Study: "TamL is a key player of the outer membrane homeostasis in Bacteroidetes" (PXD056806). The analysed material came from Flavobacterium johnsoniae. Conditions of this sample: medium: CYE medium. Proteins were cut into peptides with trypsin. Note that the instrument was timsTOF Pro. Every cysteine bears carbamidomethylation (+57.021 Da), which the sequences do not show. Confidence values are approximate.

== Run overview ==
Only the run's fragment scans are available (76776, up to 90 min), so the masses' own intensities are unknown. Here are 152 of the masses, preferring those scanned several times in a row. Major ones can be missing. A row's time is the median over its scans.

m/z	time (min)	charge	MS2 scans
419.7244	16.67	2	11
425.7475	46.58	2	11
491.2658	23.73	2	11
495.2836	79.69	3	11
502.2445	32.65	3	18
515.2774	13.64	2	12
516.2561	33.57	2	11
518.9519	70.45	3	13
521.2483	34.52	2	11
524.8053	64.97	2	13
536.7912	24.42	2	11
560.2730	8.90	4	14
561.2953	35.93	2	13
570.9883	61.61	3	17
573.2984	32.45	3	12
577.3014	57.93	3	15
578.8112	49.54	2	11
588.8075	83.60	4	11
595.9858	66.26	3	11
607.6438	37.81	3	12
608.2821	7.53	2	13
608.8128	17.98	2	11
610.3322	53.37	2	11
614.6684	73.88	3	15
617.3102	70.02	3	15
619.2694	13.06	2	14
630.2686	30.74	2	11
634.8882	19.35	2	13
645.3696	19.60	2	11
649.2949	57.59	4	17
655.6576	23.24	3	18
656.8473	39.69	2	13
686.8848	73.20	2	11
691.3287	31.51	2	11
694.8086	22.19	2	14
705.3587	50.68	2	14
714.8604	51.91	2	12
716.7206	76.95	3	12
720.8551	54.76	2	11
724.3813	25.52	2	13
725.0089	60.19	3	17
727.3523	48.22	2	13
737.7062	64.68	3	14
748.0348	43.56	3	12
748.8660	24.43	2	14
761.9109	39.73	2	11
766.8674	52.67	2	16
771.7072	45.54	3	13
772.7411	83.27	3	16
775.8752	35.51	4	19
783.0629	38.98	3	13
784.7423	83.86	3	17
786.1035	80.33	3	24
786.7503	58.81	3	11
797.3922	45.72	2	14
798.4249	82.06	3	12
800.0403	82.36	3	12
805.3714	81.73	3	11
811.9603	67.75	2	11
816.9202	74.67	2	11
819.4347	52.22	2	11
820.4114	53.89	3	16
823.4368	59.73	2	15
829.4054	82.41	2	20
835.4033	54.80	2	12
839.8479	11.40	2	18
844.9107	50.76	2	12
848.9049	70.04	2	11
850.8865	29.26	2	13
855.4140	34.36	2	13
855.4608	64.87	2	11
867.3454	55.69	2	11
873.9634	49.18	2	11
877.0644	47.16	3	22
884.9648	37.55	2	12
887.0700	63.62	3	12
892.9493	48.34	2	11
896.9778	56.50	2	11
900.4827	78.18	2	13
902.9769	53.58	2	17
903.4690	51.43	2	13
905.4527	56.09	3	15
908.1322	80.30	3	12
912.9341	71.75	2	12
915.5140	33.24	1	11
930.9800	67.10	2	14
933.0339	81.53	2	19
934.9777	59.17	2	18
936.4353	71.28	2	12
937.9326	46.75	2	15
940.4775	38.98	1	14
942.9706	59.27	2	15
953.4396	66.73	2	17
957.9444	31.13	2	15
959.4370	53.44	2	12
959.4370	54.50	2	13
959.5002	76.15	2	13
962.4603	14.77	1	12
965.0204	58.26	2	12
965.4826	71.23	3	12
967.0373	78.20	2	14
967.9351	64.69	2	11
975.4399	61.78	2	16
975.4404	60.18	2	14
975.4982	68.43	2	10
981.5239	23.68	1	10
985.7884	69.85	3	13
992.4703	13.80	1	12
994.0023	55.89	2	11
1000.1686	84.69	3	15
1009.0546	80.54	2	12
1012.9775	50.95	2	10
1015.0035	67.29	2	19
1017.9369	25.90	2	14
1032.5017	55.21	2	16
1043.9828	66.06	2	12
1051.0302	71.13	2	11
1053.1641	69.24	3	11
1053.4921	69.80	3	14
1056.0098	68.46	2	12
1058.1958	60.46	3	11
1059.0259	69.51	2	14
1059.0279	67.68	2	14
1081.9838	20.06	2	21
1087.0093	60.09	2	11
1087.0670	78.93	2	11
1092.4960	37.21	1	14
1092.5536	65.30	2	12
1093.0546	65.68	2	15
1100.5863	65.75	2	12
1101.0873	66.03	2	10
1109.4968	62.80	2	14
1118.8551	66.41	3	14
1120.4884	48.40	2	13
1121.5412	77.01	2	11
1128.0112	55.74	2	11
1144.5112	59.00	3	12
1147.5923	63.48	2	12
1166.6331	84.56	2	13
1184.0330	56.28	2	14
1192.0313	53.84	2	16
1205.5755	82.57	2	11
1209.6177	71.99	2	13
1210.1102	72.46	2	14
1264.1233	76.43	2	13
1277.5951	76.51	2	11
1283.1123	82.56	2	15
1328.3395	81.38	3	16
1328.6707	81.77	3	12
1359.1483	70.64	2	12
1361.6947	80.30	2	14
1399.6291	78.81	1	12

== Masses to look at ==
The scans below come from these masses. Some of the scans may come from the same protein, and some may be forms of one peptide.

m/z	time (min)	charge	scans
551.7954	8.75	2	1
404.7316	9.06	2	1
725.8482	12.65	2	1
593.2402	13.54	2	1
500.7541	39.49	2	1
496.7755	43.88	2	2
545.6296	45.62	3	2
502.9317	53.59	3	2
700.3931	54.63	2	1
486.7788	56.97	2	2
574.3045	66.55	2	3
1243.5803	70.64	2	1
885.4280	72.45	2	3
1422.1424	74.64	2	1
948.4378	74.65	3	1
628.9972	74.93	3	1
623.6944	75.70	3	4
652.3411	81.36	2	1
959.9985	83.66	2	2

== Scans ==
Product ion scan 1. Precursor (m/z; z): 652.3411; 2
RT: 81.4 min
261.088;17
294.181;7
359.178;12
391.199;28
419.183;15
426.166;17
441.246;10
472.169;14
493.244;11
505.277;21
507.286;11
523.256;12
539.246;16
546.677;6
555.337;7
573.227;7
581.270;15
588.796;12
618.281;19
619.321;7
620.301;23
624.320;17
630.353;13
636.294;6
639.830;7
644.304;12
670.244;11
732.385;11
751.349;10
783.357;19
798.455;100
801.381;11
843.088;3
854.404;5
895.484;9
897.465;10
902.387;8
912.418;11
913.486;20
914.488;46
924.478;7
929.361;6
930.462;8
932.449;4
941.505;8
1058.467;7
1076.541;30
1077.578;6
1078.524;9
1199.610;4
Peptide call: NLYDPFLFFK
Reliability: very high
Next best: n/a
Peaks accounted for:
261.088;17 = unknown
294.181;7 = y2
359.178;12 = unknown
391.199;28 = b3
419.183;15 = unknown
426.166;17 = unknown
441.246;10 = y3
472.169;14 = unknown
493.244;11 = unknown
505.277;21 = internal-PFLF
507.286;11 = unknown
523.256;12 = unknown
539.246;16 = unknown
546.677;6 = unknown
555.337;7 = unknown
573.227;7 = unknown
581.270;15 = unknown
588.796;12 = unknown
618.281;19 = unknown
619.321;7 = unknown
620.301;23 = unknown
624.320;17 = unknown
630.353;13 = unknown
636.294;6 = unknown
639.830;7 = unknown
644.304;12 = unknown
670.244;11 = unknown
732.385;11 = unknown
751.349;10 = unknown
783.357;19 = unknown
798.455;100 = y6
801.381;11 = unknown
843.088;3 = unknown
854.404;5 = unknown
895.484;9 = y7-H2O
897.465;10 = unknown
902.387;8 = unknown
912.418;11 = unknown
913.486;20 = y7
914.488;46 = unknown
924.478;7 = unknown
929.361;6 = unknown
930.462;8 = unknown
932.449;4 = unknown
941.505;8 = unknown
1058.467;7 = unknown
1076.541;30 = y8
1077.578;6 = unknown
1078.524;9 = unknown
1199.610;4 = unknown

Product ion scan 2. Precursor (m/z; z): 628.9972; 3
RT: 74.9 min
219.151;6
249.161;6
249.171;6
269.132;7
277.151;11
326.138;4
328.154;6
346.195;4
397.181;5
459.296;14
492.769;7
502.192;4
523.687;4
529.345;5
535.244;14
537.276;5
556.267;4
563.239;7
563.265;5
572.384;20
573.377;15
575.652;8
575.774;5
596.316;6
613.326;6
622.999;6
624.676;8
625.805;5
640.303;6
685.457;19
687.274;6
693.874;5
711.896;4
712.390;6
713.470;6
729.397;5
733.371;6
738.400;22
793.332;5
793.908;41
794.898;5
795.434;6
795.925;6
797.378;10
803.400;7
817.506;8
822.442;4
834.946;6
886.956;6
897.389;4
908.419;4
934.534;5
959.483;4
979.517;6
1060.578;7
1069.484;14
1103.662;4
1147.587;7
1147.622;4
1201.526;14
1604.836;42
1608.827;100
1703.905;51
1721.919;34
Peptide call: YLGEFKSEDMILGALAK
Reliability: very high
Next best: n/a
Peaks accounted for:
219.151;6 = unknown
249.161;6 = a2
249.171;6 = unknown
269.132;7 = unknown
277.151;11 = b2
326.138;4 = unknown
328.154;6 = unknown
346.195;4 = unknown
397.181;5 = unknown
459.296;14 = y5
492.769;7 = unknown
502.192;4 = unknown
523.687;4 = unknown
529.345;5 = unknown
535.244;14 = b9^2
537.276;5 = unknown
556.267;4 = unknown
563.239;7 = unknown
563.265;5 = unknown
572.384;20 = y6
573.377;15 = unknown
575.652;8 = unknown
575.774;5 = unknown
596.316;6 = unknown
613.326;6 = unknown
622.999;6 = p-H2O^3
624.676;8 = unknown
625.805;5 = unknown
640.303;6 = unknown
685.457;19 = y7
687.274;6 = unknown
693.874;5 = unknown
711.896;4 = y13^2
712.390;6 = unknown
713.470;6 = unknown
729.397;5 = unknown
733.371;6 = unknown
738.400;22 = unknown
793.332;5 = unknown
793.908;41 = unknown
794.898;5 = unknown
795.434;6 = unknown
795.925;6 = y15-H2O^2
797.378;10 = unknown
803.400;7 = unknown
817.506;8 = unknown
822.442;4 = unknown
834.946;6 = unknown
886.956;6 = unknown
897.389;4 = unknown
908.419;4 = unknown
934.534;5 = unknown
959.483;4 = unknown
979.517;6 = unknown
1060.578;7 = y10
1069.484;14 = b9
1103.662;4 = unknown
1147.587;7 = y11
1147.622;4 = unknown
1201.526;14 = unknown
1604.836;42 = unknown
1608.827;100 = y15
1703.905;51 = y16-H2O
1721.919;34 = y16

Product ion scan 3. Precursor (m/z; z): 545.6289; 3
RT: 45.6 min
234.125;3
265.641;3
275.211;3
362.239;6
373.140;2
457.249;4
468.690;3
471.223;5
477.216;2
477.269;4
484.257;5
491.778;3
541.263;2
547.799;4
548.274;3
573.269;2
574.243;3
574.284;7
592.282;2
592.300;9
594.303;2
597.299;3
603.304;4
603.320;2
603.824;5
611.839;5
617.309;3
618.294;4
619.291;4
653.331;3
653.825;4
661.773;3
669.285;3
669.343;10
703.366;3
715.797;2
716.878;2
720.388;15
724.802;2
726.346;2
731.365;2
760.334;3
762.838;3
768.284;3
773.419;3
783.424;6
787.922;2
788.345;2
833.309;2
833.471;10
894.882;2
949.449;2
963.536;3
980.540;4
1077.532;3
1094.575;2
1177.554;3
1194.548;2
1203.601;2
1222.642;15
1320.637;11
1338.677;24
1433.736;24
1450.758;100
Peptide call: ALLDQNFIKDDSKK
Reliability: very high
Next best: n/a
Peaks accounted for:
234.125;3 = unknown
265.641;3 = unknown
275.211;3 = y2
362.239;6 = y3
373.140;2 = unknown
457.249;4 = unknown
468.690;3 = unknown
471.223;5 = internal-LDQN
477.216;2 = unknown
477.269;4 = y4
484.257;5 = y12^3
491.778;3 = unknown
541.263;2 = unknown
547.799;4 = y9^2
548.274;3 = unknown
573.269;2 = unknown
574.243;3 = unknown
574.284;7 = y5-H2O
592.282;2 = unknown
592.300;9 = y5
594.303;2 = unknown
597.299;3 = unknown
603.304;4 = y10-NH3^2
603.320;2 = unknown
603.824;5 = unknown
611.839;5 = unknown
617.309;3 = unknown
618.294;4 = unknown
619.291;4 = unknown
653.331;3 = unknown
653.825;4 = unknown
661.773;3 = unknown
669.285;3 = unknown
669.343;10 = y11^2
703.366;3 = y6-NH3
715.797;2 = unknown
716.878;2 = y12-H2O^2
720.388;15 = y6
724.802;2 = unknown
726.346;2 = unknown
731.365;2 = unknown
760.334;3 = unknown
762.838;3 = unknown
768.284;3 = unknown
773.419;3 = y13-H2O^2
783.424;6 = unknown
787.922;2 = unknown
788.345;2 = unknown
833.309;2 = unknown
833.471;10 = y7
894.882;2 = unknown
949.449;2 = unknown
963.536;3 = unknown
980.540;4 = y8
1077.532;3 = unknown
1094.575;2 = y9
1177.554;3 = unknown
1194.548;2 = unknown
1203.601;2 = unknown
1222.642;15 = y10
1320.637;11 = y11-NH3
1338.677;24 = unknown
1433.736;24 = y12-NH3
1450.758;100 = y12

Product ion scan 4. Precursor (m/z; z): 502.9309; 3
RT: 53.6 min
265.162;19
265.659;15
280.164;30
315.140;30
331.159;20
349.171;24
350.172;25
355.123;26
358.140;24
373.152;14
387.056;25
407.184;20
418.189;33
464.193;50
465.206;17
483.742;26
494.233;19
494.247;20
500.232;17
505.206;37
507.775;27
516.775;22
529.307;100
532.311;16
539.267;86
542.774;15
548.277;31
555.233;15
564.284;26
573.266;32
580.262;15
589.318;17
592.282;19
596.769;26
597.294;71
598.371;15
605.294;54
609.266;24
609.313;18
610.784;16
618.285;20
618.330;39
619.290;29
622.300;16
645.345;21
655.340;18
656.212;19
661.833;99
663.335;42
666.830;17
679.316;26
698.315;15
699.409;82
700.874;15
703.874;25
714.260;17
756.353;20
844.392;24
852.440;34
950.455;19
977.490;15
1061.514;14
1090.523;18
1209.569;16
Relative to scan 3, the neutral mass is about 128.09 Da lighter. Shifted by that mass, divided by the ion's charge: scan 3's y4 to 349.171 (y3 here), y6 to 592.282 (y5 here), y8 to 852.440 (y7 here), y9^2 to 483.742 (y8^2 here), y11^2 to 605.294 (y10^2 here).
Peptide call: ALLDQNFIKDDSK
Reliability: very high
Next best: n/a
Peaks accounted for:
265.162;19 = unknown
265.659;15 = unknown
280.164;30 = unknown
315.140;30 = unknown
331.159;20 = y3-H2O
349.171;24 = y3
350.172;25 = unknown
355.123;26 = unknown
358.140;24 = unknown
373.152;14 = unknown
387.056;25 = unknown
407.184;20 = unknown
418.189;33 = unknown
464.193;50 = y4
465.206;17 = unknown
483.742;26 = y8^2
494.233;19 = unknown
494.247;20 = unknown
500.232;17 = unknown
505.206;37 = internal-DQNF
507.775;27 = unknown
516.775;22 = unknown
529.307;100 = unknown
532.311;16 = unknown
539.267;86 = y9-NH3^2
542.774;15 = unknown
548.277;31 = unknown
555.233;15 = unknown
564.284;26 = unknown
573.266;32 = unknown
580.262;15 = unknown
589.318;17 = unknown
592.282;19 = y5
596.769;26 = y10-NH3^2
597.294;71 = unknown
598.371;15 = unknown
605.294;54 = y10^2
609.266;24 = unknown
609.313;18 = unknown
610.784;16 = unknown
618.285;20 = unknown
618.330;39 = unknown
619.290;29 = unknown
622.300;16 = unknown
645.345;21 = unknown
655.340;18 = b6
656.212;19 = unknown
661.833;99 = y11^2
663.335;42 = unknown
666.830;17 = unknown
679.316;26 = unknown
698.315;15 = unknown
699.409;82 = unknown
700.874;15 = unknown
703.874;25 = unknown
714.260;17 = unknown
756.353;20 = unknown
844.392;24 = unknown
852.440;34 = y7
950.455;19 = unknown
977.490;15 = unknown
1061.514;14 = unknown
1090.523;18 = unknown
1209.569;16 = y10

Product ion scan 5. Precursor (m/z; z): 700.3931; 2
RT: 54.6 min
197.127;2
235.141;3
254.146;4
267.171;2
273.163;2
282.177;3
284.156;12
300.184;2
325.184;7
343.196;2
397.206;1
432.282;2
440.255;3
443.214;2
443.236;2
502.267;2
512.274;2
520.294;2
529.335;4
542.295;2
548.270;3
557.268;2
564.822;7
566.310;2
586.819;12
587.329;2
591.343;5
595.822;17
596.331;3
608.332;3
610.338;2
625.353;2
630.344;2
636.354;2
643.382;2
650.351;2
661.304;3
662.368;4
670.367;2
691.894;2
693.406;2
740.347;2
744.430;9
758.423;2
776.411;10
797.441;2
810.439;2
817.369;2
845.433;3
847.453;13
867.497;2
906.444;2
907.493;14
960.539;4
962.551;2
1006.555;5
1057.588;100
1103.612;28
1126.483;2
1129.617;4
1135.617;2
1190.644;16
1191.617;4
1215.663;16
Peptide call: AISAPIANAETLTK
Reliability: very high
Next best: n/a
Peaks accounted for:
197.127;2 = unknown
235.141;3 = unknown
254.146;4 = b3-H2O
267.171;2 = unknown
273.163;2 = unknown
282.177;3 = unknown
284.156;12 = unknown
300.184;2 = unknown
325.184;7 = b4-H2O
343.196;2 = b4
397.206;1 = unknown
432.282;2 = unknown
440.255;3 = b5
443.214;2 = unknown
443.236;2 = unknown
502.267;2 = unknown
512.274;2 = unknown
520.294;2 = y10-H2O^2
529.335;4 = unknown
542.295;2 = unknown
548.270;3 = unknown
557.268;2 = unknown
564.822;7 = y11^2
566.310;2 = unknown
586.819;12 = unknown
587.329;2 = unknown
591.343;5 = y5
595.822;17 = unknown
596.331;3 = unknown
608.332;3 = y12^2
610.338;2 = unknown
625.353;2 = unknown
630.344;2 = unknown
636.354;2 = unknown
643.382;2 = unknown
650.351;2 = unknown
661.304;3 = unknown
662.368;4 = y6
670.367;2 = unknown
691.894;2 = p-NH3^2
693.406;2 = unknown
740.347;2 = unknown
744.430;9 = unknown
758.423;2 = unknown
776.411;10 = y7
797.441;2 = unknown
810.439;2 = unknown
817.369;2 = unknown
845.433;3 = unknown
847.453;13 = y8
867.497;2 = unknown
906.444;2 = unknown
907.493;14 = unknown
960.539;4 = y9
962.551;2 = unknown
1006.555;5 = unknown
1057.588;100 = y10
1103.612;28 = unknown
1126.483;2 = unknown
1129.617;4 = unknown
1135.617;2 = b12-NH3
1190.644;16 = unknown
1191.617;4 = unknown
1215.663;16 = y12

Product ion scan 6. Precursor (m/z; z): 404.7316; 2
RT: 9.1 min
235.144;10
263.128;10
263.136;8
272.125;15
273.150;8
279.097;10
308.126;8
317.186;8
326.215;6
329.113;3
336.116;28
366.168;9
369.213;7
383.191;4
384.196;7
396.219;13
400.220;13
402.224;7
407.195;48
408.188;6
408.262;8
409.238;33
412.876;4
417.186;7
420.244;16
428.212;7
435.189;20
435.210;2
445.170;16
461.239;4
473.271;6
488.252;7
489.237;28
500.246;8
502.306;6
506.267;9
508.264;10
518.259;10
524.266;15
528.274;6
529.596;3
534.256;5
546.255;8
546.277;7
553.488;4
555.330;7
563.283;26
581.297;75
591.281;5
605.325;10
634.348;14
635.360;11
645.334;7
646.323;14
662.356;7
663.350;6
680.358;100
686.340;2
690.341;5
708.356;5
Peptide call: KVGDYVK
Reliability: very high
Next best: n/a
Peaks accounted for:
235.144;10 = unknown
263.128;10 = unknown
263.136;8 = unknown
272.125;15 = internal-VGD
273.150;8 = unknown
279.097;10 = internal-DY
308.126;8 = unknown
317.186;8 = unknown
326.215;6 = unknown
329.113;3 = unknown
336.116;28 = unknown
366.168;9 = unknown
369.213;7 = unknown
383.191;4 = b4-NH3
384.196;7 = unknown
396.219;13 = p-NH3^2
400.220;13 = b4
402.224;7 = unknown
407.195;48 = unknown
408.188;6 = unknown
408.262;8 = unknown
409.238;33 = y3
412.876;4 = unknown
417.186;7 = unknown
420.244;16 = unknown
428.212;7 = unknown
435.189;20 = internal-VGDY
435.210;2 = unknown
445.170;16 = unknown
461.239;4 = unknown
473.271;6 = unknown
488.252;7 = unknown
489.237;28 = unknown
500.246;8 = unknown
502.306;6 = unknown
506.267;9 = y4-H2O
508.264;10 = unknown
518.259;10 = unknown
524.266;15 = y4
528.274;6 = unknown
529.596;3 = unknown
534.256;5 = unknown
546.255;8 = b5-NH3
546.277;7 = unknown
553.488;4 = unknown
555.330;7 = unknown
563.283;26 = b5
581.297;75 = y5
591.281;5 = unknown
605.325;10 = unknown
634.348;14 = unknown
635.360;11 = unknown
645.334;7 = b6-NH3
646.323;14 = unknown
662.356;7 = b6
663.350;6 = unknown
680.358;100 = y6
686.340;2 = unknown
690.341;5 = unknown
708.356;5 = unknown

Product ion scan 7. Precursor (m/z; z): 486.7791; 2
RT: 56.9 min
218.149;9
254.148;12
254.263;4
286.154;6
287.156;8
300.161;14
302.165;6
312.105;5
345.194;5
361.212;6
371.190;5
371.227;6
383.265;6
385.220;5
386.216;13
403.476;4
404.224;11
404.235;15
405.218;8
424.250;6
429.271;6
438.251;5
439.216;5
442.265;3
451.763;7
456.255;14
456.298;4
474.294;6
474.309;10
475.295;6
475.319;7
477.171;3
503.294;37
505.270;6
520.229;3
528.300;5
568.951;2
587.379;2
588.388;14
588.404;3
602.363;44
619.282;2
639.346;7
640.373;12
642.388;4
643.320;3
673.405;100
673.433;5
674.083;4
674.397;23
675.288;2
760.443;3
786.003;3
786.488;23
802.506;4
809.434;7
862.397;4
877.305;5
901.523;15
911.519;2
Peptide call: ADIAVVWAK
Reliability: very high
Next best: n/a
Peaks accounted for:
218.149;9 = y2
254.148;12 = unknown
254.263;4 = unknown
286.154;6 = internal-VW
287.156;8 = unknown
300.161;14 = b3
302.165;6 = unknown
312.105;5 = unknown
345.194;5 = unknown
361.212;6 = unknown
371.190;5 = b4
371.227;6 = unknown
383.265;6 = internal-IAVV
385.220;5 = internal-VVW
386.216;13 = y3-H2O
403.476;4 = unknown
404.224;11 = y3
404.235;15 = unknown
405.218;8 = unknown
424.250;6 = unknown
429.271;6 = unknown
438.251;5 = unknown
439.216;5 = unknown
442.265;3 = unknown
451.763;7 = unknown
456.255;14 = unknown
456.298;4 = unknown
474.294;6 = unknown
474.309;10 = unknown
475.295;6 = unknown
475.319;7 = unknown
477.171;3 = unknown
503.294;37 = y4
505.270;6 = unknown
520.229;3 = unknown
528.300;5 = unknown
568.951;2 = unknown
587.379;2 = unknown
588.388;14 = unknown
588.404;3 = unknown
602.363;44 = y5
619.282;2 = unknown
639.346;7 = unknown
640.373;12 = unknown
642.388;4 = unknown
643.320;3 = unknown
673.405;100 = y6
673.433;5 = unknown
674.083;4 = unknown
674.397;23 = unknown
675.288;2 = unknown
760.443;3 = unknown
786.003;3 = unknown
786.488;23 = y7
802.506;4 = unknown
809.434;7 = unknown
862.397;4 = unknown
877.305;5 = unknown
901.523;15 = y8
911.519;2 = unknown

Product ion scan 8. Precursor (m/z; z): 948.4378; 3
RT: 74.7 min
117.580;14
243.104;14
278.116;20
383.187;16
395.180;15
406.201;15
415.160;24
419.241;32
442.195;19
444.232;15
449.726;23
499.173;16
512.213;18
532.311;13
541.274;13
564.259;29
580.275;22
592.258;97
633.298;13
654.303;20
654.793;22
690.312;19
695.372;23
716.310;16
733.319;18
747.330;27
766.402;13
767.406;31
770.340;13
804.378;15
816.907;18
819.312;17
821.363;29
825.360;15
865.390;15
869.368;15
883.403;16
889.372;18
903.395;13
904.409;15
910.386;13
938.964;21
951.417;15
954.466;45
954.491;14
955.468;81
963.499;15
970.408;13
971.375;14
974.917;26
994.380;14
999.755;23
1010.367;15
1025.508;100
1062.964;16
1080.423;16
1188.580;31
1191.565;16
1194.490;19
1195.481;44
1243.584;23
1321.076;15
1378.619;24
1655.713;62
Peptide call: IADEYSGTDAGNLANYYAGMAYLNTGK
Reliability: high
Next best: n/a
Peaks accounted for:
117.580;14 = unknown
243.104;14 = unknown
278.116;20 = unknown
383.187;16 = unknown
395.180;15 = unknown
406.201;15 = unknown
415.160;24 = unknown
419.241;32 = unknown
442.195;19 = unknown
444.232;15 = unknown
449.726;23 = unknown
499.173;16 = unknown
512.213;18 = internal-ANYY
532.311;13 = y5
541.274;13 = unknown
564.259;29 = unknown
580.275;22 = unknown
592.258;97 = b5
633.298;13 = unknown
654.303;20 = unknown
654.793;22 = unknown
690.312;19 = unknown
695.372;23 = y6
716.310;16 = unknown
733.319;18 = unknown
747.330;27 = unknown
766.402;13 = y7
767.406;31 = unknown
770.340;13 = unknown
804.378;15 = unknown
816.907;18 = unknown
819.312;17 = unknown
821.363;29 = unknown
825.360;15 = unknown
865.390;15 = unknown
869.368;15 = unknown
883.403;16 = unknown
889.372;18 = unknown
903.395;13 = unknown
904.409;15 = unknown
910.386;13 = unknown
938.964;21 = unknown
951.417;15 = unknown
954.466;45 = y9
954.491;14 = unknown
955.468;81 = unknown
963.499;15 = unknown
970.408;13 = unknown
971.375;14 = unknown
974.917;26 = unknown
994.380;14 = unknown
999.755;23 = unknown
1010.367;15 = unknown
1025.508;100 = y10
1062.964;16 = unknown
1080.423;16 = unknown
1188.580;31 = y11
1191.565;16 = unknown
1194.490;19 = b12
1195.481;44 = unknown
1243.584;23 = unknown
1321.076;15 = y25-H2O^2
1378.619;24 = b14
1655.713;62 = b16

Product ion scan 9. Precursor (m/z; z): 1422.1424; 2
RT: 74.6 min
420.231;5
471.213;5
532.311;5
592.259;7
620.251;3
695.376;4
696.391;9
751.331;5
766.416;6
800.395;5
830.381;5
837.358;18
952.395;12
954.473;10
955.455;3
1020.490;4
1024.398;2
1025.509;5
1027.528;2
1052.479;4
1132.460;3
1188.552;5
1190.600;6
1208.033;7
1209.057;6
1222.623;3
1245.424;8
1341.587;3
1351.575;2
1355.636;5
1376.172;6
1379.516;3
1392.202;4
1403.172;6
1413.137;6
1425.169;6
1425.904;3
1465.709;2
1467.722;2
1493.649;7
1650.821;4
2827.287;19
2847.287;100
Same neutral mass as scan 8, in a different charge state and at about the same time. Shared peaks include that scan's b5, y5, y6, y7, y9 and y10.
Peptide call: IADEYSGTDAGNLANYYAGMAYLNTGK
Reliability: high
Next best: n/a
Peaks accounted for:
420.231;5 = unknown
471.213;5 = unknown
532.311;5 = y5
592.259;7 = b5
620.251;3 = unknown
695.376;4 = y6
696.391;9 = unknown
751.331;5 = unknown
766.416;6 = y7
800.395;5 = unknown
830.381;5 = unknown
837.358;18 = b8
952.395;12 = b9
954.473;10 = y9
955.455;3 = unknown
1020.490;4 = unknown
1024.398;2 = unknown
1025.509;5 = y10
1027.528;2 = unknown
1052.479;4 = unknown
1132.460;3 = unknown
1188.552;5 = y11
1190.600;6 = unknown
1208.033;7 = y23^2
1209.057;6 = unknown
1222.623;3 = unknown
1245.424;8 = unknown
1341.587;3 = unknown
1351.575;2 = unknown
1355.636;5 = unknown
1376.172;6 = unknown
1379.516;3 = unknown
1392.202;4 = unknown
1403.172;6 = unknown
1413.137;6 = p-H2O^2
1425.169;6 = unknown
1425.904;3 = unknown
1465.709;2 = unknown
1467.722;2 = unknown
1493.649;7 = unknown
1650.821;4 = unknown
2827.287;19 = unknown
2847.287;100 = unknown

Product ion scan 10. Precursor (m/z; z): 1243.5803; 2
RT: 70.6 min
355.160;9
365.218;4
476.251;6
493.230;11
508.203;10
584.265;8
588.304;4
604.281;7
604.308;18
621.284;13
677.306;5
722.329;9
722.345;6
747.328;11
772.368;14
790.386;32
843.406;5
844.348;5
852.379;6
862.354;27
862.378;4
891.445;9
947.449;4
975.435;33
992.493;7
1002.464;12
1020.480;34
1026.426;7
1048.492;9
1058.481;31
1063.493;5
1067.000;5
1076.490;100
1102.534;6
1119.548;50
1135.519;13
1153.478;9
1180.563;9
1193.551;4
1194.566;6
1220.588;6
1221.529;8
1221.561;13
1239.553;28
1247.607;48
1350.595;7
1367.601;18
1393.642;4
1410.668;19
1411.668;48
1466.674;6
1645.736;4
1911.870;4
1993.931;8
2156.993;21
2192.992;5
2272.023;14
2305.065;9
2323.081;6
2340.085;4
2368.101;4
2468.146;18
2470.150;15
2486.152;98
Peptide call: unknown

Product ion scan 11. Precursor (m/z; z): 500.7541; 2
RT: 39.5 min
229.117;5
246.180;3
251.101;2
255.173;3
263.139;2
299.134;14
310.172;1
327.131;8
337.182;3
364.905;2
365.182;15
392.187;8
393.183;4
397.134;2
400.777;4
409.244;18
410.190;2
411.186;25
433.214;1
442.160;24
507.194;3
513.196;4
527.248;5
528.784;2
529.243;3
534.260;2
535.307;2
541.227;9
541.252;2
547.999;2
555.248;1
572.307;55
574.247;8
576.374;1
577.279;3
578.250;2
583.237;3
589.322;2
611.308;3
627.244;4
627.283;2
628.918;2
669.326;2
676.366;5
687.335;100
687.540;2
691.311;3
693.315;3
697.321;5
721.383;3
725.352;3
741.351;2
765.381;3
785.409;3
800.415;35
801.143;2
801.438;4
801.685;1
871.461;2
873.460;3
Peptide call: EALDYYVK
Reliability: very high
Next best: n/a
Peaks accounted for:
229.117;5 = internal-LD
246.180;3 = y2
251.101;2 = unknown
255.173;3 = unknown
263.139;2 = internal-YV
299.134;14 = unknown
310.172;1 = unknown
327.131;8 = internal-YY
337.182;3 = unknown
364.905;2 = unknown
365.182;15 = unknown
392.187;8 = unknown
393.183;4 = unknown
397.134;2 = unknown
400.777;4 = unknown
409.244;18 = y3
410.190;2 = unknown
411.186;25 = b4-H2O
433.214;1 = unknown
442.160;24 = internal-DYY
507.194;3 = unknown
513.196;4 = unknown
527.248;5 = unknown
528.784;2 = unknown
529.243;3 = unknown
534.260;2 = unknown
535.307;2 = unknown
541.227;9 = internal-DYYV
541.252;2 = unknown
547.999;2 = unknown
555.248;1 = internal-LDYY
572.307;55 = y4
574.247;8 = b5-H2O
576.374;1 = unknown
577.279;3 = unknown
578.250;2 = unknown
583.237;3 = unknown
589.322;2 = unknown
611.308;3 = unknown
627.244;4 = unknown
627.283;2 = unknown
628.918;2 = unknown
669.326;2 = y5-H2O
676.366;5 = unknown
687.335;100 = y5
687.540;2 = unknown
691.311;3 = unknown
693.315;3 = unknown
697.321;5 = unknown
721.383;3 = unknown
725.352;3 = unknown
741.351;2 = unknown
765.381;3 = unknown
785.409;3 = unknown
800.415;35 = y6
801.143;2 = unknown
801.438;4 = unknown
801.685;1 = unknown
871.461;2 = y7
873.460;3 = unknown

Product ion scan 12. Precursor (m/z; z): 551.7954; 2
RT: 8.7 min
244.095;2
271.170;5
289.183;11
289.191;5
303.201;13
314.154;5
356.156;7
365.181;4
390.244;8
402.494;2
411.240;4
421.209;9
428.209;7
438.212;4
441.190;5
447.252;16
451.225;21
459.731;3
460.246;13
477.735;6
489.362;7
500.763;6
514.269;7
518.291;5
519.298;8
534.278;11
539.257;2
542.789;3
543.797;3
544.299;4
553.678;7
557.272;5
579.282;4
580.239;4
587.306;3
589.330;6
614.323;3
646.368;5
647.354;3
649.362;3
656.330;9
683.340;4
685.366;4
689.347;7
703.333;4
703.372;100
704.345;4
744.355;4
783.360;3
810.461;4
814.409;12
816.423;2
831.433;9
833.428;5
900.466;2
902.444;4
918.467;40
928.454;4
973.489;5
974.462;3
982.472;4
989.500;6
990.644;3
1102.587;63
Peptide call: LASQGGAAGSGVK
Reliability: very high
Next best: n/a
Peaks accounted for:
244.095;2 = unknown
271.170;5 = unknown
289.183;11 = unknown
289.191;5 = unknown
303.201;13 = y3
314.154;5 = unknown
356.156;7 = unknown
365.181;4 = unknown
390.244;8 = unknown
402.494;2 = unknown
411.240;4 = unknown
421.209;9 = unknown
428.209;7 = unknown
438.212;4 = unknown
441.190;5 = unknown
447.252;16 = y5
451.225;21 = y11-NH3^2
459.731;3 = y11^2
460.246;13 = unknown
477.735;6 = unknown
489.362;7 = unknown
500.763;6 = unknown
514.269;7 = b6
518.291;5 = y6
519.298;8 = unknown
534.278;11 = unknown
539.257;2 = unknown
542.789;3 = p-H2O^2
543.797;3 = unknown
544.299;4 = unknown
553.678;7 = unknown
557.272;5 = unknown
579.282;4 = unknown
580.239;4 = unknown
587.306;3 = unknown
589.330;6 = y7
614.323;3 = unknown
646.368;5 = unknown
647.354;3 = unknown
649.362;3 = unknown
656.330;9 = b8
683.340;4 = unknown
685.366;4 = y9-H2O
689.347;7 = unknown
703.333;4 = unknown
703.372;100 = y9
704.345;4 = unknown
744.355;4 = unknown
783.360;3 = b10-NH3
810.461;4 = unknown
814.409;12 = y10-NH3
816.423;2 = unknown
831.433;9 = y10
833.428;5 = unknown
900.466;2 = y11-H2O
902.444;4 = unknown
918.467;40 = y11
928.454;4 = unknown
973.489;5 = unknown
974.462;3 = unknown
982.472;4 = unknown
989.500;6 = y12
990.644;3 = unknown
1102.587;63 = p

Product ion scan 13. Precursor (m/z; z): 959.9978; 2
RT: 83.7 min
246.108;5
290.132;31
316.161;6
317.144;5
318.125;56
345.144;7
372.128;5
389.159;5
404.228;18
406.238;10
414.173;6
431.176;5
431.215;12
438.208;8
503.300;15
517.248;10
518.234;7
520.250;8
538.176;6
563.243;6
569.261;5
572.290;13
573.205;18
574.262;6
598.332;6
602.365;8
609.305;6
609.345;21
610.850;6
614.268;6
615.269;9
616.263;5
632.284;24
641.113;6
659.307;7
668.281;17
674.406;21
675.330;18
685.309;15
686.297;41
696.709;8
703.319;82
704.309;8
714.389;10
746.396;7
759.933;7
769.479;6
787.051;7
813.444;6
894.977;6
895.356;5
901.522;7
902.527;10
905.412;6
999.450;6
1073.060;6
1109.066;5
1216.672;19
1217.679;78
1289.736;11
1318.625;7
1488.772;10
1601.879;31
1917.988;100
Against scan 7, this peptide measures about 946.44 Da heavier. Recurring here: that scan's y3, y4, y5 and y8.
Peptide call: MWISNAPFADIAVVWAK
Reliability: very high
Next best: n/a
Peaks accounted for:
246.108;5 = unknown
290.132;31 = a2
316.161;6 = unknown
317.144;5 = unknown
318.125;56 = b2
345.144;7 = unknown
372.128;5 = unknown
389.159;5 = unknown
404.228;18 = y3
406.238;10 = unknown
414.173;6 = unknown
431.176;5 = unknown
431.215;12 = b3
438.208;8 = unknown
503.300;15 = y4
517.248;10 = unknown
518.234;7 = b4
520.250;8 = unknown
538.176;6 = unknown
563.243;6 = unknown
569.261;5 = unknown
572.290;13 = unknown
573.205;18 = unknown
574.262;6 = unknown
598.332;6 = unknown
602.365;8 = y5
609.305;6 = unknown
609.345;21 = unknown
610.850;6 = unknown
614.268;6 = b5-H2O
615.269;9 = b5-NH3
616.263;5 = unknown
632.284;24 = b5
641.113;6 = unknown
659.307;7 = unknown
668.281;17 = unknown
674.406;21 = unknown
675.330;18 = a6
685.309;15 = b6-H2O
686.297;41 = b6-NH3
696.709;8 = unknown
703.319;82 = b6
704.309;8 = unknown
714.389;10 = unknown
746.396;7 = unknown
759.933;7 = unknown
769.479;6 = unknown
787.051;7 = unknown
813.444;6 = unknown
894.977;6 = unknown
895.356;5 = unknown
901.522;7 = y8
902.527;10 = unknown
905.412;6 = unknown
999.450;6 = unknown
1073.060;6 = unknown
1109.066;5 = unknown
1216.672;19 = y11
1217.679;78 = unknown
1289.736;11 = unknown
1318.625;7 = unknown
1488.772;10 = y14
1601.879;31 = y15
1917.988;100 = unknown

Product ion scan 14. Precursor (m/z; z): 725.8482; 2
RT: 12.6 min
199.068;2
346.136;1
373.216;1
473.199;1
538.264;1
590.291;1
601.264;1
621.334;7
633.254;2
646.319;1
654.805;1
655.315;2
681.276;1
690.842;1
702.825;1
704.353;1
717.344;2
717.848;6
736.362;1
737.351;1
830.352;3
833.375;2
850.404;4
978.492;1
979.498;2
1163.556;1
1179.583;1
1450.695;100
Peptide call: AAESNKNDFTTPR
Reliability: very high
Next best: n/a
Peaks accounted for:
199.068;2 = unknown
346.136;1 = unknown
373.216;1 = y3
473.199;1 = b5
538.264;1 = y9-NH3^2
590.291;1 = y10^2
601.264;1 = unknown
621.334;7 = y5
633.254;2 = unknown
646.319;1 = unknown
654.805;1 = y11^2
655.315;2 = unknown
681.276;1 = unknown
690.842;1 = unknown
702.825;1 = unknown
704.353;1 = unknown
717.344;2 = p-NH3^2
717.848;6 = unknown
736.362;1 = y6
737.351;1 = unknown
830.352;3 = b8
833.375;2 = y7-NH3
850.404;4 = y7
978.492;1 = y8
979.498;2 = unknown
1163.556;1 = unknown
1179.583;1 = y10
1450.695;100 = p

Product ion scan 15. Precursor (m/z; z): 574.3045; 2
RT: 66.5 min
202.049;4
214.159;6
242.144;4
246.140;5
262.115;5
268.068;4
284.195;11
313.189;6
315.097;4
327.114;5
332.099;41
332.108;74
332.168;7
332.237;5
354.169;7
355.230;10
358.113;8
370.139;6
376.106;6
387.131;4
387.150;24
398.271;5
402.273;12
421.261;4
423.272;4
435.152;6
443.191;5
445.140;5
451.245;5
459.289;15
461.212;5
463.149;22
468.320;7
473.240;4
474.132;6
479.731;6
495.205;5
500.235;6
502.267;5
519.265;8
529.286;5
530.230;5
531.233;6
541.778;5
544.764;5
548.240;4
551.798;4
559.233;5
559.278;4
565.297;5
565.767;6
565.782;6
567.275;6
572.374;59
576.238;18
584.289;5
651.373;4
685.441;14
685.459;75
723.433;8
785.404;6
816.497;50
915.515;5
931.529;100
Compared with scan 2, the neutral mass is about 737.38 Da lighter. The peaks in common include scan 2's y5, y6 and y7. Moved by the same mass: scan 2's b9 to 332.108 (b3 here).
Peptide call: SEDMILGALAK
Reliability: very high
Next best: n/a
Peaks accounted for:
202.049;4 = unknown
214.159;6 = unknown
242.144;4 = unknown
246.140;5 = unknown
262.115;5 = unknown
268.068;4 = unknown
284.195;11 = internal-ILG
313.189;6 = internal-GALA
315.097;4 = unknown
327.114;5 = unknown
332.099;41 = unknown
332.108;74 = b3
332.168;7 = unknown
332.237;5 = unknown
354.169;7 = unknown
355.230;10 = unknown
358.113;8 = unknown
370.139;6 = unknown
376.106;6 = unknown
387.131;4 = unknown
387.150;24 = unknown
398.271;5 = unknown
402.273;12 = y4
421.261;4 = unknown
423.272;4 = unknown
435.152;6 = a4
443.191;5 = unknown
445.140;5 = b4-H2O
451.245;5 = unknown
459.289;15 = y5
461.212;5 = unknown
463.149;22 = b4
468.320;7 = unknown
473.240;4 = internal-DMIL
474.132;6 = unknown
479.731;6 = unknown
495.205;5 = unknown
500.235;6 = unknown
502.267;5 = unknown
519.265;8 = unknown
529.286;5 = unknown
530.230;5 = unknown
531.233;6 = unknown
541.778;5 = unknown
544.764;5 = unknown
548.240;4 = a5
551.798;4 = unknown
559.233;5 = unknown
559.278;4 = unknown
565.297;5 = p-H2O^2
565.767;6 = unknown
565.782;6 = p-NH3^2
567.275;6 = unknown
572.374;59 = y6
576.238;18 = b5
584.289;5 = unknown
651.373;4 = unknown
685.441;14 = unknown
685.459;75 = y7
723.433;8 = unknown
785.404;6 = unknown
816.497;50 = y8
915.515;5 = unknown
931.529;100 = y9

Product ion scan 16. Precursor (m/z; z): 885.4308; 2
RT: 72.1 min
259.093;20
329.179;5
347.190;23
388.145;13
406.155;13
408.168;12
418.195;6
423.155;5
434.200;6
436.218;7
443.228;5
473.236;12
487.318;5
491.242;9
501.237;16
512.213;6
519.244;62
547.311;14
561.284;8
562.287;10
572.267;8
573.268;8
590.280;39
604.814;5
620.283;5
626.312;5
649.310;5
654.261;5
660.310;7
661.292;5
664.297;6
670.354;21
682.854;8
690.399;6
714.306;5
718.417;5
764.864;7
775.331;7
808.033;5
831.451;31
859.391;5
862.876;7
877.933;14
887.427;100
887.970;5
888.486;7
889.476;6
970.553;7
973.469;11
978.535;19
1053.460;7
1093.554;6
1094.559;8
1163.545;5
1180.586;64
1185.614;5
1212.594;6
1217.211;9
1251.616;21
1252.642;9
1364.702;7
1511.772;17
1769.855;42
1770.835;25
Peptide call: EEFLASDFNGITVAEK
Reliability: very high
Next best: n/a
Peaks accounted for:
259.093;20 = b2
329.179;5 = y3-H2O
347.190;23 = y3
388.145;13 = b3-H2O
406.155;13 = b3
408.168;12 = unknown
418.195;6 = unknown
423.155;5 = unknown
434.200;6 = unknown
436.218;7 = unknown
443.228;5 = unknown
473.236;12 = unknown
487.318;5 = unknown
491.242;9 = unknown
501.237;16 = b4-H2O
512.213;6 = unknown
519.244;62 = b4
547.311;14 = y5
561.284;8 = unknown
562.287;10 = a5
572.267;8 = b5-H2O
573.268;8 = unknown
590.280;39 = b5
604.814;5 = unknown
620.283;5 = unknown
626.312;5 = y12^2
649.310;5 = unknown
654.261;5 = unknown
660.310;7 = unknown
661.292;5 = unknown
664.297;6 = unknown
670.354;21 = unknown
682.854;8 = y13^2
690.399;6 = unknown
714.306;5 = unknown
718.417;5 = unknown
764.864;7 = unknown
775.331;7 = unknown
808.033;5 = unknown
831.451;31 = y8
859.391;5 = unknown
862.876;7 = unknown
877.933;14 = unknown
887.427;100 = unknown
887.970;5 = unknown
888.486;7 = unknown
889.476;6 = unknown
970.553;7 = unknown
973.469;11 = unknown
978.535;19 = y9
1053.460;7 = b9
1093.554;6 = y10
1094.559;8 = y10 13C
1163.545;5 = y11-NH3
1180.586;64 = y11
1185.614;5 = unknown
1212.594;6 = unknown
1217.211;9 = unknown
1251.616;21 = y12
1252.642;9 = unknown
1364.702;7 = y13
1511.772;17 = y14
1769.855;42 = p
1770.835;25 = unknown

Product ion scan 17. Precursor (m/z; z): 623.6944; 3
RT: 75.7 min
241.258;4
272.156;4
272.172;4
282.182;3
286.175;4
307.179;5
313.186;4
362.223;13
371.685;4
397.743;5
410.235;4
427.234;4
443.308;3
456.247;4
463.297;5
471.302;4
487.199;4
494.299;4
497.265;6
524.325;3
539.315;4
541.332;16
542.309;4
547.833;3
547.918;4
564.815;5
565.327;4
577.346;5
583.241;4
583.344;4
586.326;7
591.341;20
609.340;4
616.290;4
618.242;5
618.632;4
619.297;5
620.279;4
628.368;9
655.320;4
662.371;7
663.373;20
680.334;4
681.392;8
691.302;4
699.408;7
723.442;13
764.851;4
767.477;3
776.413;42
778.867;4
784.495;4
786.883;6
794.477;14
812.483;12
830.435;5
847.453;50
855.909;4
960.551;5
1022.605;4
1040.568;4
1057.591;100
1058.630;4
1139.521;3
Compared with scan 5, this peptide measures about 469.29 Da heavier. Recurring here: that scan's y5, y6, y7, y8, y9, y10 and y11^2. Shifted by that mass: that scan's b4 to 812.483 (b9 here).
Peptide call: IAALTAISAPIANAETLTK
Reliability: high
Next best: n/a
Peaks accounted for:
241.258;4 = unknown
272.156;4 = unknown
272.172;4 = unknown
282.182;3 = internal-API
286.175;4 = internal-ALT
307.179;5 = unknown
313.186;4 = unknown
362.223;13 = unknown
371.685;4 = unknown
397.743;5 = unknown
410.235;4 = unknown
427.234;4 = unknown
443.308;3 = unknown
456.247;4 = unknown
463.297;5 = unknown
471.302;4 = unknown
487.199;4 = unknown
494.299;4 = unknown
497.265;6 = unknown
524.325;3 = unknown
539.315;4 = unknown
541.332;16 = b6
542.309;4 = unknown
547.833;3 = unknown
547.918;4 = unknown
564.815;5 = y11^2
565.327;4 = unknown
577.346;5 = unknown
583.241;4 = unknown
583.344;4 = unknown
586.326;7 = unknown
591.341;20 = y5
609.340;4 = unknown
616.290;4 = unknown
618.242;5 = unknown
618.632;4 = unknown
619.297;5 = unknown
620.279;4 = unknown
628.368;9 = unknown
655.320;4 = unknown
662.371;7 = y6
663.373;20 = unknown
680.334;4 = unknown
681.392;8 = unknown
691.302;4 = unknown
699.408;7 = unknown
723.442;13 = b8-H2O
764.851;4 = unknown
767.477;3 = unknown
776.413;42 = y7
778.867;4 = unknown
784.495;4 = a9
786.883;6 = unknown
794.477;14 = b9-H2O
812.483;12 = b9
830.435;5 = y8-NH3
847.453;50 = y8
855.909;4 = unknown
960.551;5 = y9
1022.605;4 = b11
1040.568;4 = y10-NH3
1057.591;100 = y10
1058.630;4 = unknown
1139.521;3 = unknown

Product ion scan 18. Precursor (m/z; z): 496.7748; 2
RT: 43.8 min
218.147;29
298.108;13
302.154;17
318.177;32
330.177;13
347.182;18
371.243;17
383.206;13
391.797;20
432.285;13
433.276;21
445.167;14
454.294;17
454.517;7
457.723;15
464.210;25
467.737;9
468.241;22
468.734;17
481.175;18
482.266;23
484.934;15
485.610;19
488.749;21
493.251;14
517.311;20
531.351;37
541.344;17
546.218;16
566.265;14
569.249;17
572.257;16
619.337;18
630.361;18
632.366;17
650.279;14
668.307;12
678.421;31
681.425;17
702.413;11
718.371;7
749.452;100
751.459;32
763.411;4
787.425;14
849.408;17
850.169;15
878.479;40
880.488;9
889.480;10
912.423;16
Peptide call: NEAFVTLAK
Reliability: very high
Next best: n/a
Peaks accounted for:
218.147;29 = y2
298.108;13 = b3-NH3
302.154;17 = unknown
318.177;32 = unknown
330.177;13 = unknown
347.182;18 = unknown
371.243;17 = unknown
383.206;13 = unknown
391.797;20 = unknown
432.285;13 = y4
433.276;21 = unknown
445.167;14 = b4-NH3
454.294;17 = unknown
454.517;7 = unknown
457.723;15 = unknown
464.210;25 = unknown
467.737;9 = unknown
468.241;22 = unknown
468.734;17 = unknown
481.175;18 = unknown
482.266;23 = unknown
484.934;15 = unknown
485.610;19 = unknown
488.749;21 = unknown
493.251;14 = unknown
517.311;20 = unknown
531.351;37 = y5
541.344;17 = unknown
546.218;16 = unknown
566.265;14 = unknown
569.249;17 = unknown
572.257;16 = unknown
619.337;18 = unknown
630.361;18 = unknown
632.366;17 = unknown
650.279;14 = unknown
668.307;12 = unknown
678.421;31 = y6
681.425;17 = unknown
702.413;11 = unknown
718.371;7 = unknown
749.452;100 = y7
751.459;32 = unknown
763.411;4 = unknown
787.425;14 = unknown
849.408;17 = unknown
850.169;15 = unknown
878.479;40 = unknown
880.488;9 = unknown
889.480;10 = unknown
912.423;16 = unknown

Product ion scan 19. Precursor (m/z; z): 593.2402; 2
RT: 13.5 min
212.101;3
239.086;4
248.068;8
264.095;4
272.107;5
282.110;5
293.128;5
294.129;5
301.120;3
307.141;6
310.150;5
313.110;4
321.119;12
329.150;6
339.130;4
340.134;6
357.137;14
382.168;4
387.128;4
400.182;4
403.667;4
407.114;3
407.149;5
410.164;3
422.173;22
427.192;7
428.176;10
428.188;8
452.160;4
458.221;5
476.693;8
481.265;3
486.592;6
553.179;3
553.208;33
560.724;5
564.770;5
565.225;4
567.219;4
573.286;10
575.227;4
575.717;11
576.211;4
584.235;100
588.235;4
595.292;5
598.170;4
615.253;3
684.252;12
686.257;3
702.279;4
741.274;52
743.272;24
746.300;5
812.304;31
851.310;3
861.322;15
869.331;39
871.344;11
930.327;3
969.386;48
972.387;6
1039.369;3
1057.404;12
Peptide call: QSTGAGMMDCK
Reliability: very high
Next best: n/a
Peaks accounted for:
212.101;3 = unknown
239.086;4 = unknown
248.068;8 = unknown
264.095;4 = unknown
272.107;5 = unknown
282.110;5 = unknown
293.128;5 = unknown
294.129;5 = unknown
301.120;3 = unknown
307.141;6 = y2
310.150;5 = unknown
313.110;4 = unknown
321.119;12 = unknown
329.150;6 = unknown
339.130;4 = unknown
340.134;6 = unknown
357.137;14 = b4-NH3
382.168;4 = unknown
387.128;4 = unknown
400.182;4 = unknown
403.667;4 = unknown
407.114;3 = unknown
407.149;5 = unknown
410.164;3 = unknown
422.173;22 = y3
427.192;7 = b5-H2O
428.176;10 = b5-NH3
428.188;8 = unknown
452.160;4 = unknown
458.221;5 = unknown
476.693;8 = y9-H2O^2
481.265;3 = unknown
486.592;6 = unknown
553.179;3 = unknown
553.208;33 = y4
560.724;5 = unknown
564.770;5 = unknown
565.225;4 = unknown
567.219;4 = unknown
573.286;10 = unknown
575.227;4 = unknown
575.717;11 = unknown
576.211;4 = unknown
584.235;100 = p-H2O^2
588.235;4 = unknown
595.292;5 = unknown
598.170;4 = unknown
615.253;3 = b7-H2O
684.252;12 = y5
686.257;3 = unknown
702.279;4 = unknown
741.274;52 = y6
743.272;24 = unknown
746.300;5 = b8-H2O
812.304;31 = y7
851.310;3 = y8-H2O
861.322;15 = b9-H2O
869.331;39 = y8
871.344;11 = unknown
930.327;3 = unknown
969.386;48 = unknown
972.387;6 = unknown
1039.369;3 = b10
1057.404;12 = y10

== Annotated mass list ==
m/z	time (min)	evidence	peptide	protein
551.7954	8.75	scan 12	LASQGGAAGSGVK	RagB/SusD domain protein (A5FCG9)
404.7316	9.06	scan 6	KVGDYVK	tsf
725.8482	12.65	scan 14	AAESNKNDFTTPR	Tetratricopeptide TPR_2 repeat protein (A5FNH4)
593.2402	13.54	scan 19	QSTGAGMMDCK	tsf
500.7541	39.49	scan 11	EALDYYVK	Tetratricopeptide TPR_2 repeat protein (A5FNH4)
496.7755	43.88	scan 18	NEAFVTLAK	tsf
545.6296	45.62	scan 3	ALLDQNFIKDDSKK	tsf
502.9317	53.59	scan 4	ALLDQNFIKDDSK	tsf
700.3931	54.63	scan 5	AISAPIANAETLTK	tsf
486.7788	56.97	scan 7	ADIAVVWAK	glutaryl-CoA dehydrogenase (ETF) (A0A1M5H1K0)
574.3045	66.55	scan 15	SEDMILGALAK	Tetratricopeptide TPR_2 repeat protein (A5FNH4)
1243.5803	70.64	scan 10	unlabelled	-
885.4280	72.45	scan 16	EEFLASDFNGITVAEK	tsf
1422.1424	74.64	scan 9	IADEYSGTDAGNLANYYAGMAYLNTGK	Tetratricopeptide TPR_2 repeat protein (A5FNH4)
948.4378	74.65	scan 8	IADEYSGTDAGNLANYYAGMAYLNTGK	Tetratricopeptide TPR_2 repeat protein (A5FNH4)
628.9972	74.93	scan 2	YLGEFKSEDMILGALAK	Tetratricopeptide TPR_2 repeat protein (A5FNH4)
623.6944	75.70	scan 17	IAALTAISAPIANAETLTK	tsf
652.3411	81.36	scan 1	NLYDPFLFFK	RagB/SusD domain protein (A5FCG9)
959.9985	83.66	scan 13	MWISNAPFADIAVVWAK	glutaryl-CoA dehydrogenase (ETF) (A0A1M5H1K0)

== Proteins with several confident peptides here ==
- Scans 1 and 12: 2 peptides of RagB/SusD domain protein (Fjoh_4094, A5FCG9). These scans cover residues 330-342 and 363-372 of its 666 residues.
- Scans 2, 8, 9, 11, 14 and 15: 5 peptides of Tetratricopeptide TPR_2 repeat protein (Fjoh_0213, A5FNH4). These scans cover residues 129-155, 162-178 and 193-213 of its 259 residues.
- Scans 3, 4, 5, 6, 16, 17, 18 and 19: 8 peptides of Elongation factor Ts (tsf, A5FJI4). These scans cover residues 14-24, 88-96, 109-124, 158-176 and 286-305 of its 320 residues.
- Scans 7 and 13: 2 peptides of glutaryl-CoA dehydrogenase (ETF) (SAMN05444388_101658, A0A1M5H1K0). These scans cover residues 168-184 of its 393 residues.